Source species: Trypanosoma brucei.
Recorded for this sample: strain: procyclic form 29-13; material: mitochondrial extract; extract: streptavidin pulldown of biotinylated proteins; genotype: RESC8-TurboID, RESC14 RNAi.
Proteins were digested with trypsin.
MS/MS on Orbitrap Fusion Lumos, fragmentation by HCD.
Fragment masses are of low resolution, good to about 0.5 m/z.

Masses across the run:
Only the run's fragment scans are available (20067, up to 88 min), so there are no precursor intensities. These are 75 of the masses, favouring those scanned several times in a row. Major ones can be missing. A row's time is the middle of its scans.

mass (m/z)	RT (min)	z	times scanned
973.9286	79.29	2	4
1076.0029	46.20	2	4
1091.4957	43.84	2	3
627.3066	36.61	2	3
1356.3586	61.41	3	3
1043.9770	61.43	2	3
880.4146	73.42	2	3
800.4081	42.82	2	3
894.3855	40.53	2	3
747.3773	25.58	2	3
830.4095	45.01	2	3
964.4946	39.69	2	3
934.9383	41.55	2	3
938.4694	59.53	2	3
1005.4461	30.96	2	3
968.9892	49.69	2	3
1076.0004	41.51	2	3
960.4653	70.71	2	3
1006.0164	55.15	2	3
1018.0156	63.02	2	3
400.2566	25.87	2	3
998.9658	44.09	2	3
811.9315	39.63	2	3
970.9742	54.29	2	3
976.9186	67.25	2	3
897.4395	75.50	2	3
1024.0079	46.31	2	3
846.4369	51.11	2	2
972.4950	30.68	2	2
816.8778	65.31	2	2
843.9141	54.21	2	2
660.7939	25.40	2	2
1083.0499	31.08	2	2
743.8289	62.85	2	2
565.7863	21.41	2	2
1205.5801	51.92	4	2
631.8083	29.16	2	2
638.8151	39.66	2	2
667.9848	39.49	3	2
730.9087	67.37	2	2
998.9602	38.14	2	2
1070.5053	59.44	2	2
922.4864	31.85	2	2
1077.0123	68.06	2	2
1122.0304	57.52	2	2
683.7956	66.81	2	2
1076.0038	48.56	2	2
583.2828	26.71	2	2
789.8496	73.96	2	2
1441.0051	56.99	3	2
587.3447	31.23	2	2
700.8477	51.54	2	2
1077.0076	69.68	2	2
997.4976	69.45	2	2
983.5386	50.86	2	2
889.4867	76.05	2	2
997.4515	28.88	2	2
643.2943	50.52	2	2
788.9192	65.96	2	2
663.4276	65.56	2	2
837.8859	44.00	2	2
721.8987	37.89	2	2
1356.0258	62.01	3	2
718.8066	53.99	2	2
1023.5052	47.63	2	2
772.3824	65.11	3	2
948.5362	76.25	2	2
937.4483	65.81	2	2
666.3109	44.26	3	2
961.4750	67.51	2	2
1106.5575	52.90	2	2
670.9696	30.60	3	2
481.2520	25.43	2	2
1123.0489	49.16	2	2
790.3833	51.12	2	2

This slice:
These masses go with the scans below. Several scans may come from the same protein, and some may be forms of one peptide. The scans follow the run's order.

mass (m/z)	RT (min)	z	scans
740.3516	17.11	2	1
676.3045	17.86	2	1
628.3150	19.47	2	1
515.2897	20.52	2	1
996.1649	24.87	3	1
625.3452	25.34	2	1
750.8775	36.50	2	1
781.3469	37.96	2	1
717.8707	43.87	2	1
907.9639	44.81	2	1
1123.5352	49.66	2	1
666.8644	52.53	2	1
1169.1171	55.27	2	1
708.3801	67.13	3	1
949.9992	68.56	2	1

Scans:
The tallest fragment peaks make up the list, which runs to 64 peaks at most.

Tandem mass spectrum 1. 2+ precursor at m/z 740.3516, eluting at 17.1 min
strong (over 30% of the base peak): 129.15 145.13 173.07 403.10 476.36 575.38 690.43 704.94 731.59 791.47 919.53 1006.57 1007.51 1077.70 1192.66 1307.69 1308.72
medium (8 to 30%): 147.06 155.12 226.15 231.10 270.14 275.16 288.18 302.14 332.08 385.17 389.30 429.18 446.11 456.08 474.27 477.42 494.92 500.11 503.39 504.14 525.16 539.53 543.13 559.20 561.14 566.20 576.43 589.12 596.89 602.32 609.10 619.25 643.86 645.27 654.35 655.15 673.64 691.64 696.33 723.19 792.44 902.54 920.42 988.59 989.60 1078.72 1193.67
Top candidate: ATDDASQTDVSNKK - confident
Interpreted peaks: 1006.57 -> y9; 791.47 -> y7; 575.38 -> y5; 1007.51 -> y9 iso1; 476.36 -> y4; 173.07 -> b2; 403.10 -> b4; 1307.69 -> y12; 145.13 -> a2; 731.59 -> prec-H2O²⁺; 1077.70 -> y10; 919.53 -> y8; 129.15 -> y1-H2O; 690.43 -> y6; 1192.66 -> y11; 1308.72 -> y12 iso1; 704.94 -> y13²⁺; 270.14 -> b3-H2O; 596.89 -> y11²⁺; 155.12 -> b2-H2O; 539.53 -> y10²⁺; 902.54 -> y8-NH3; 389.30 -> y3; 792.44 -> y7 iso1; 1078.72 -> y10 iso1; 474.27 -> b5; 654.35 -> y12²⁺; 477.42 -> y4 iso1; 275.16 -> y2; 576.43 -> y5 iso1; 385.17 -> b4-H2O; 1193.67 -> y11 iso1; 147.06 -> y1; 288.18 -> b3; 920.42 -> y8 iso1; 988.59 -> y9-H2O; 561.14 -> b6

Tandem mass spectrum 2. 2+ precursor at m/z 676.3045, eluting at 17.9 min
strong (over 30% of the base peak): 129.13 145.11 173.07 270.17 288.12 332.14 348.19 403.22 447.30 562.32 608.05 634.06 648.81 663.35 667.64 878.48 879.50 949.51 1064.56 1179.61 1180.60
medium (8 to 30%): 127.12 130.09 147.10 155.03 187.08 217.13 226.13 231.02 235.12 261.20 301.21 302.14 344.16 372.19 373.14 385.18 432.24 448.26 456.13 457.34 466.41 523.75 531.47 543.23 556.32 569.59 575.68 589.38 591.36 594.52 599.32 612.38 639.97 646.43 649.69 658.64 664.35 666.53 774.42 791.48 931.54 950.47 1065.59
Against scan 1, this peptide measures about 128.09 Da lighter. The peaks in common include scan 1's b2, b3, b4 and y1. Shifted by that mass: that scan's y3 to 261.20 (y2 here), y4 to 348.19 (y3 here), y5 to 447.30 (y4 here), y6 to 562.32 (y5 here), y7 to 663.35 (y6 here).
Top candidate: ATDDASQTDVSNK - confident
Interpreted peaks: 878.48 -> y8; 348.19 -> y3; 129.13 -> y1-H2O; 145.11 -> a2; 173.07 -> b2; 663.35 -> y6; 1179.61 -> y11; 447.30 -> y4; 879.50 -> y8 iso1; 667.64 -> prec-H2O²⁺; 403.22 -> b4; 949.51 -> y9; 562.32 -> y5; 270.17 -> b3-H2O; 332.14 -> y6²⁺; 288.12 -> b3; 1180.60 -> y11 iso1; 1064.56 -> y10; 261.20 -> y2; 791.48 -> y7; 155.03 -> b2-H2O; 147.10 -> y1; 385.18 -> b4-H2O; 774.42 -> y7-NH3; 950.47 -> y9 iso1; 1065.59 -> y10 iso1; 664.35 -> y6 iso1; 456.13 -> b5-H2O; 448.26 -> y4 iso1; 543.23 -> b6-H2O

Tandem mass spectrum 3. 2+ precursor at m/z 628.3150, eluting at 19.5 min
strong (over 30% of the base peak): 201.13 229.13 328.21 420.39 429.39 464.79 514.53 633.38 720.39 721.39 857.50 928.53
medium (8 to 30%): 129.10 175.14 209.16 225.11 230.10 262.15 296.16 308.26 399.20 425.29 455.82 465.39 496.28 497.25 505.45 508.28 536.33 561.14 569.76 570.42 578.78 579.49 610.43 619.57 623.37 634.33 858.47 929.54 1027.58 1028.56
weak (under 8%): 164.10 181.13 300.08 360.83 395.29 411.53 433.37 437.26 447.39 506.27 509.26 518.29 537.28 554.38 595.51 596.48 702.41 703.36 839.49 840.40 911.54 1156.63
Top candidate: VEVAHSHAYSR - confident
Interpreted peaks: 720.39 -> y6; 229.13 -> b2; 429.39 -> y7²⁺; 857.50 -> y7; 928.53 -> y8; 514.53 -> y9²⁺; 633.38 -> y5; 420.39 -> y7-H2O²⁺; 201.13 -> a2; 721.39 -> y6 iso1; 328.21 -> b3; 464.79 -> y8²⁺; 1027.58 -> y9; 858.47 -> y7 iso1; 496.28 -> y4; 929.54 -> y8 iso1; 578.78 -> y10²⁺; 619.57 -> prec-H2O²⁺; 1028.56 -> y9 iso1; 175.14 -> y1; 455.82 -> y8-H2O²⁺; 508.28 -> a5; 634.33 -> y5 iso1; 425.29 -> y3; 497.25 -> y4 iso1; 262.15 -> y2; 505.45 -> y9-H2O²⁺; 623.37 -> b6; 536.33 -> b5; 308.26 -> y5-H2O²⁺; 399.20 -> b4; 702.41 -> y6-H2O; 360.83 -> y6²⁺; 839.49 -> y7-H2O; 1156.63 -> y10; 518.29 -> b5-H2O; 911.54 -> y8-NH3

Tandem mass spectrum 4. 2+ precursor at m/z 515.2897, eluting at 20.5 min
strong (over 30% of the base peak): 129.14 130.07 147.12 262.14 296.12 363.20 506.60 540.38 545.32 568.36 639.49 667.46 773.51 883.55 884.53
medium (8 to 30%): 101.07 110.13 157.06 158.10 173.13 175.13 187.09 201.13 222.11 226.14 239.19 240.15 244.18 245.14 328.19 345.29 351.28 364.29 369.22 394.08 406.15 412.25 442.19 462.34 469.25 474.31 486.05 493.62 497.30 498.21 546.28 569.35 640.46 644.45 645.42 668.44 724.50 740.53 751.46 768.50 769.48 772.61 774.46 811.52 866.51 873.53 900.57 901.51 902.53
Top candidate: RPSAGVVTDK - confident
Interpreted peaks: 129.14 -> a1; 506.60 -> prec-H2O²⁺; 568.36 -> b6; 147.12 -> y1; 883.55 -> b9; 667.46 -> b7; 262.14 -> y2; 363.20 -> y3; 884.53 -> b9 iso1; 768.50 -> b8; 569.35 -> b6 iso1; 668.44 -> b7 iso1; 345.29 -> y7²⁺ or y3-H2O; 469.25 -> b5; 226.14 -> a2; 462.34 -> y4; 866.51 -> b9-NH3; 244.18 -> y2-H2O; 769.48 -> b8 iso1; 364.29 -> y3 iso1; 751.46 -> b8-NH3; 873.53 -> y9; 412.25 -> b4

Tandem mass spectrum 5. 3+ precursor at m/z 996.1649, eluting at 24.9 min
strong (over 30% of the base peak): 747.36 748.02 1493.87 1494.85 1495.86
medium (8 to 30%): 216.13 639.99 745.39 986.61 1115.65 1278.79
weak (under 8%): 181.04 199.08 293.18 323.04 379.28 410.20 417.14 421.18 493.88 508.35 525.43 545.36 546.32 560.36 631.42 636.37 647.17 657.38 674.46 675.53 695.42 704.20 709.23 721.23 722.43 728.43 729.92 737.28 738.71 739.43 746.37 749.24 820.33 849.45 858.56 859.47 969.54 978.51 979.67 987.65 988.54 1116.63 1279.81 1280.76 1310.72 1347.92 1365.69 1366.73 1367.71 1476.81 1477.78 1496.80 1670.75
Top candidate: no peptide assigned

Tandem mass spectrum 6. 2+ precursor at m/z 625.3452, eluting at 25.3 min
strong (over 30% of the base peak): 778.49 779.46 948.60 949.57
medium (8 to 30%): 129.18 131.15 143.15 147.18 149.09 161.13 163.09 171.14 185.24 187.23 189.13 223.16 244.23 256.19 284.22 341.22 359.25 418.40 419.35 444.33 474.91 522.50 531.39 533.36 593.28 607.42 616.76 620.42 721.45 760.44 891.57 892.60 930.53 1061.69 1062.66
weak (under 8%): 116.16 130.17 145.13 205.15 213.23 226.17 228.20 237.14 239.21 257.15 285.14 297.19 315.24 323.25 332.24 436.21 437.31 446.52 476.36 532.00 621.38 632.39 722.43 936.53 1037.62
Top candidate: STLGLGTSGGSGKK - confident
Interpreted peaks: 778.49 -> y9; 948.60 -> y11; 779.46 -> y9 iso1; 949.57 -> y11 iso1; 284.22 -> b3-H2O; 129.18 -> y1-H2O; 359.25 -> b4; 891.57 -> y10; 189.13 -> b2; 620.42 -> y7; 721.45 -> y8; 1061.69 -> y12; 474.91 -> y11²⁺; 171.14 -> b2-H2O; 341.22 -> b4-H2O; 533.36 -> y6; 161.13 -> a2; 531.39 -> y12²⁺; 760.44 -> y9-H2O; 892.60 -> y10 iso1; 147.18 -> y1; 444.33 -> a5; 419.35 -> y4; 1062.66 -> y12 iso1; 522.50 -> y12-H2O²⁺; 930.53 -> y11-H2O; 446.52 -> y10²⁺; 315.24 -> y3-NH3; 476.36 -> y5; 332.24 -> y3; 621.38 -> y7 iso1; 437.31 -> y10-H2O²⁺; 722.43 -> y8 iso1

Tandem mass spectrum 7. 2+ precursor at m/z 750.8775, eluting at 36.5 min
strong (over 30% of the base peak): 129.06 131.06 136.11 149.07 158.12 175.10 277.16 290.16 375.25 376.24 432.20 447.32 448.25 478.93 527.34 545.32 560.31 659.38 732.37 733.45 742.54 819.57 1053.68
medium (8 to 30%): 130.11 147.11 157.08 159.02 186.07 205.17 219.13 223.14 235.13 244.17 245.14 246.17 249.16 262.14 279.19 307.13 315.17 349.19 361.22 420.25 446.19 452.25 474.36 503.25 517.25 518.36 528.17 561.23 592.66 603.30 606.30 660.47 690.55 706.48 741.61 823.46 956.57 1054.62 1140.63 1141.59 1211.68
Top candidate: AAFASPHELEVSSR - confident
Interpreted peaks: 1053.68 -> y9; 175.10 -> y1; 478.93 -> y8²⁺; 545.32 -> b6; 819.57 -> y7; 290.16 -> b3; 956.57 -> y8; 1140.63 -> y10; 1054.62 -> y9 iso1; 517.25 -> a6; 690.55 -> y6; 245.14 -> y2-NH3; 262.14 -> y2 or a3; 1211.68 -> y11; 420.25 -> a5; 1141.59 -> y10 iso1; 349.19 -> y3; 157.08 -> y1-H2O; 361.22 -> b4; 244.17 -> y2-H2O; 606.30 -> y11²⁺

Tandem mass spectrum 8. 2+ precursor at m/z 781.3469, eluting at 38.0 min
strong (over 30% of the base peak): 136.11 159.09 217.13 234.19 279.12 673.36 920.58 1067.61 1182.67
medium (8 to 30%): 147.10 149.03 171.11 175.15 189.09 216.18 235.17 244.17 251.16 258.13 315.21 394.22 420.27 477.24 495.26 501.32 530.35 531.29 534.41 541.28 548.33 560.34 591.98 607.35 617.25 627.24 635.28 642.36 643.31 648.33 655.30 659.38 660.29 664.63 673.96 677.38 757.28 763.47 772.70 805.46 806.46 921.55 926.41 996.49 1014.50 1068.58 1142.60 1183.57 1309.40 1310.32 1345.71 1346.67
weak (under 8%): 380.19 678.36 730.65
Top candidate: TDYDFDKEQWSK - confident
Interpreted peaks: 136.11 -> Y immonium; 217.13 -> b2; 234.19 -> y2; 1182.67 -> y9; 1067.61 -> y8; 159.09 -> W immonium; 673.36 -> y10²⁺; 920.58 -> y7; 420.27 -> y3; 189.09 -> a2; 677.38 -> y5; 805.46 -> y6; 147.10 -> y1; 495.26 -> b4; 591.98 -> y9²⁺; 534.41 -> y8²⁺; 659.38 -> y5-H2O; 921.55 -> y7 iso1; 548.33 -> y4; 1068.58 -> y8 iso1; 1183.57 -> y9 iso1; 1345.71 -> y10; 531.29 -> y4-NH3; 216.18 -> y2-H2O; 806.46 -> y6 iso1; 1014.50 -> b8; 1346.67 -> y10 iso1; 1142.60 -> b9; 660.29 -> y5-H2O iso1; 530.35 -> y4-H2O; 477.24 -> b4-H2O; 757.28 -> b6; 642.36 -> b5; 996.49 -> b8-H2O; 380.19 -> b3; 730.65 -> y11²⁺; 678.36 -> y5 iso1

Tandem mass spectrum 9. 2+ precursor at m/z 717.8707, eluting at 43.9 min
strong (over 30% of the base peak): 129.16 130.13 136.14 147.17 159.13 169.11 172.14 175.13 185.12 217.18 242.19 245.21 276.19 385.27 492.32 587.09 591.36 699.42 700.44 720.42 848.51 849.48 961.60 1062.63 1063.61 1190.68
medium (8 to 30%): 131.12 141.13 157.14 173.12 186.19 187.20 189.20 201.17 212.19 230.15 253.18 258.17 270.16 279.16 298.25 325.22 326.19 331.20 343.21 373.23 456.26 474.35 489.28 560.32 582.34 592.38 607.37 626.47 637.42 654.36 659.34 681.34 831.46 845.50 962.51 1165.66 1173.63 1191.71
Top candidate: MLQTLQEVSETR - confident
Interpreted peaks: 1062.63 -> y9; 848.51 -> y7; 217.18 -> a2; 961.60 -> y8; 720.42 -> y6; 175.13 -> y1; 492.32 -> y4; 1190.68 -> y10; 1063.61 -> y9 iso1; 591.36 -> y5; 276.19 -> y2; 849.48 -> y7 iso1; 245.21 -> b2; 962.51 -> y8 iso1; 456.26 -> b4-H2O; 157.14 -> y1-H2O; 373.23 -> b3; 1191.71 -> y10 iso1; 1173.63 -> y10-NH3; 831.46 -> y7-NH3; 474.35 -> b4; 258.17 -> y2-H2O

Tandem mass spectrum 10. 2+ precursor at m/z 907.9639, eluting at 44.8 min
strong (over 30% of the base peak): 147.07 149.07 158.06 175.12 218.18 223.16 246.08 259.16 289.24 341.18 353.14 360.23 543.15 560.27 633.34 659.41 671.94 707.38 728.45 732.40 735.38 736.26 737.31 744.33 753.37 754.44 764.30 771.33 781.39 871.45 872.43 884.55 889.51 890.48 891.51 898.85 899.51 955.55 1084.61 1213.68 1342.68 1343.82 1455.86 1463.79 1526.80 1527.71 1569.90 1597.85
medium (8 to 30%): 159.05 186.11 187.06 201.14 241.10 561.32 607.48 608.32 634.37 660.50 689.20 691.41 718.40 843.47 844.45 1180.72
Top candidate: ERENELLAEEELAAAK - confident
Interpreted peaks: 1342.68 -> b11; 218.18 -> y2; 289.24 -> y3; 884.55 -> b7; 898.85 -> prec-H2O²⁺; 360.23 -> y4; 147.07 -> y1; 771.33 -> b6; 1343.82 -> b11 iso1; 1597.85 -> b14; 753.37 -> b6-H2O; 955.55 -> b8; 1213.68 -> b10; 1084.61 -> b9; 1526.80 -> b13; 1455.86 -> b12; 1527.71 -> b13 iso1; 728.45 -> b12²⁺; 201.14 -> y2-NH3; 607.48 -> b10²⁺; 843.47 -> y8-NH3 or y15²⁺

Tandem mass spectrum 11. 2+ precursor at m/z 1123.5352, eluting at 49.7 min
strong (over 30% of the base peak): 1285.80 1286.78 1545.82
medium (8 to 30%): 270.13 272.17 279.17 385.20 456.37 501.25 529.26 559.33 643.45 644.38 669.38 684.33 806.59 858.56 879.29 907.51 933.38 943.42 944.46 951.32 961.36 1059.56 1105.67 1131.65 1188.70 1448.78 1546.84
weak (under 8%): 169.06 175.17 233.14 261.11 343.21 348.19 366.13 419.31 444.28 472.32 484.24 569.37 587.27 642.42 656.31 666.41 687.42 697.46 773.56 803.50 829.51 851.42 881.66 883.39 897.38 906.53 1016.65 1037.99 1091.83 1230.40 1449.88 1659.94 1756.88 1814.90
Top candidate: DGPYGPNPYPGPGAYTGEIAPR - confident
Interpreted peaks: 1285.80 -> y13; 1545.82 -> y15; 1286.78 -> y13 iso1; 1546.84 -> y15 iso1; 961.36 -> b9; 643.45 -> y13²⁺; 933.38 -> a9; 272.17 -> y2; 1131.65 -> y11; 684.33 -> b7-NH3; 270.13 -> b3; 879.29 -> y17²⁺; 907.51 -> y18²⁺; 943.42 -> b9-H2O; 1448.78 -> y14; 456.37 -> y4; 559.33 -> a6; 1188.70 -> y12; 587.27 -> b6; 175.17 -> y1; 343.21 -> y3; 1756.88 -> y17; 906.53 -> y8; 773.56 -> y15²⁺; 1016.65 -> y10-H2O; 569.37 -> b6-H2O; 1659.94 -> y16; 1449.88 -> y14 iso1; 472.32 -> b5-H2O; 642.42 -> y6

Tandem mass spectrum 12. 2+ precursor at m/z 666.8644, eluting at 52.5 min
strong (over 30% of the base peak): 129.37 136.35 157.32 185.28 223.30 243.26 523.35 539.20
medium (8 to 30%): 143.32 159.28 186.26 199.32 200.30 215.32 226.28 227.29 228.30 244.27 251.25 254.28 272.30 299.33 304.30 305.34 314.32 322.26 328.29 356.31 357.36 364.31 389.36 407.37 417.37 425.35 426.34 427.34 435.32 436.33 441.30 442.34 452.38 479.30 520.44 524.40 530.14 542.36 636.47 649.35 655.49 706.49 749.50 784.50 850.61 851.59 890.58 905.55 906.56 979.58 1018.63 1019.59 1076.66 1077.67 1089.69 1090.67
Top candidate: AANPETLIAFGTK - confident
Interpreted peaks: 539.20 -> y10²⁺; 523.35 -> y5; 1076.66 -> y10; 850.61 -> y8; 636.47 -> y6; 452.38 -> y4; 435.32 -> y4-NH3; 1077.67 -> y10 iso1; 749.50 -> y7; 305.34 -> y3; 979.58 -> y9; 524.40 -> y5 iso1; 851.59 -> y8 iso1

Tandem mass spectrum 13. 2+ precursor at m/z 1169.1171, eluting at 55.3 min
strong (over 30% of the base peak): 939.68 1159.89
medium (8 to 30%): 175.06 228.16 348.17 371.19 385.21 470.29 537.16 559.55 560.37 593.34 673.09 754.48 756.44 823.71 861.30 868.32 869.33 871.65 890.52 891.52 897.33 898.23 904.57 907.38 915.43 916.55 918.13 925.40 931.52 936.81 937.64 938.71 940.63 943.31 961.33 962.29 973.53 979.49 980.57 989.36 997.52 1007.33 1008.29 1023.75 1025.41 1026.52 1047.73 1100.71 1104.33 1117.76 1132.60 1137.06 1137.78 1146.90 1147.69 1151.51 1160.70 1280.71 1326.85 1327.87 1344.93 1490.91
Top candidate: unidentified

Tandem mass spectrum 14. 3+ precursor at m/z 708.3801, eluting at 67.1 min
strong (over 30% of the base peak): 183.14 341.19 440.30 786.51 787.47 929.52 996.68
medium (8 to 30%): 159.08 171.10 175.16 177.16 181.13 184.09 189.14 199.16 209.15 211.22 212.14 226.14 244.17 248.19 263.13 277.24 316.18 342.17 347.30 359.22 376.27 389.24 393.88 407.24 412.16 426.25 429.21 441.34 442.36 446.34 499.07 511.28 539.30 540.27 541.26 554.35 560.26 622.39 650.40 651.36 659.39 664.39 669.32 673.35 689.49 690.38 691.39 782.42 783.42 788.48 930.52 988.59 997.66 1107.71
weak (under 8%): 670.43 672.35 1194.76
Top candidate: DKYFDLFPTPLPNEVVTK - confident
Interpreted peaks: 786.51 -> y7; 996.68 -> y9; 787.47 -> y7 iso1; 929.52 -> b7; 393.88 -> y7²⁺; 997.66 -> y9 iso1; 782.42 -> b6; 930.52 -> b7 iso1; 554.35 -> b4; 669.32 -> b5; 446.34 -> y4; 244.17 -> b2; 499.07 -> y9²⁺; 347.30 -> y3; 248.19 -> y2; 226.14 -> b2-H2O; 407.24 -> b3; 689.49 -> y6; 389.24 -> b3-H2O; 670.43 -> b5 iso1; 672.35 -> y6-NH3; 1194.76 -> y11

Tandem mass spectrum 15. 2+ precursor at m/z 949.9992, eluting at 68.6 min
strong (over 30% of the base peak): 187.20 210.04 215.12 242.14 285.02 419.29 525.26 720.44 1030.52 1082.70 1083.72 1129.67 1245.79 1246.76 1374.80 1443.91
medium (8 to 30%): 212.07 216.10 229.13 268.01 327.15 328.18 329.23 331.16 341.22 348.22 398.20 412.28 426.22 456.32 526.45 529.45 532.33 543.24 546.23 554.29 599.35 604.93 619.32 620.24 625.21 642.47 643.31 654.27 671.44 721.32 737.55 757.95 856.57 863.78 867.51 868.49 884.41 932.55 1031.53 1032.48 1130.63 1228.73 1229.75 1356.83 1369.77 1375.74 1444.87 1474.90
Top candidate: DVLQSQVVYFTSLANSK - confident
Interpreted peaks: 215.12 -> b2; 1129.67 -> y10; 1030.52 -> y9; 187.20 -> a2; 525.26 -> b5-H2O; 720.44 -> y7; 1443.91 -> y13; 419.29 -> y4; 328.18 -> b3; 1130.63 -> y10 iso1; 867.51 -> y8; 1031.53 -> y9 iso1; 619.32 -> y6; 1228.73 -> y11; 348.22 -> y3; 1444.87 -> y13 iso1; 654.27 -> b6-NH3; 1229.75 -> y11 iso1; 721.32 -> y7 iso1; 868.49 -> y8 iso1; 456.32 -> b4; 543.24 -> b5; 532.33 -> y5; 1356.83 -> y12; 331.16 -> y3-NH3; 671.44 -> b6

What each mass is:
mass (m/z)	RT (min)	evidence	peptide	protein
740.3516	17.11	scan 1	ATDDASQTDVSNKK	very-long-chain (3R)-3-hydroxyacyl-CoA dehydratase (Q389R7)
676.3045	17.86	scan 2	ATDDASQTDVSNK	very-long-chain (3R)-3-hydroxyacyl-CoA dehydratase (Q389R7)
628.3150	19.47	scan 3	VEVAHSHAYSR	KREPB1
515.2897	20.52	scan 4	RPSAGVVTDK	KREPB1
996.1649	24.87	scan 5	unassigned	-
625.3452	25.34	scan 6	STLGLGTSGGSGKK	Mitochondrial carrier protein, putative (Q38DX9)
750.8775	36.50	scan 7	AAFASPHELEVSSR	Tb08.10K10.200
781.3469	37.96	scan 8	TDYDFDKEQWSK	Tb07.26A24.630
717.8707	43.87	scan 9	MLQTLQEVSETR	Tb08.10K10.200
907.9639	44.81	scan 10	ERENELLAEEELAAAK	Transmembrane protein (Q388N8)
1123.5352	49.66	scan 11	DGPYGPNPYPGPGAYTGEIAPR	Sperm-tail PG-rich repeat (Q38DR1)
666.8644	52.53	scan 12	AANPETLIAFGTK	Sperm-tail PG-rich repeat (Q38DR1)
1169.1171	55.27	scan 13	unassigned	-
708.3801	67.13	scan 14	DKYFDLFPTPLPNEVVTK	KREPB1
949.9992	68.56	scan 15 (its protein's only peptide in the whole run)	DVLQSQVVYFTSLANSK	Cyclic nucleotide-binding domain-containing protein (Q386U5) (rests on one peptide)

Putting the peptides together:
- Scans 1 and 2: 2 peptides of very-long-chain (3R)-3-hydroxyacyl-CoA dehydratase (Tb10.406.0290, Q389R7). These scans cover residues 250-263 of its 266 residues.
- Scans 3, 4 and 14: 3 peptides of RNA-editing complex protein nuclease, putative KREPB1 (KREPB1, Q4GZ50). These scans cover residues 47-57, 593-610 and 690-699 of its 817 residues.
- Scans 7 and 9: 2 peptides of Dihydrolipoamide dehydrogenase, point mutation (Tb08.10K10.200, Q57YU0). These scans cover residues 109-120 and 140-153 of its 546 residues.
- Scans 11 and 12: 2 peptides of Sperm-tail PG-rich repeat (Tb09.211.2450, Q38DR1). These scans cover residues 232-244 and 248-269 of its 476 residues.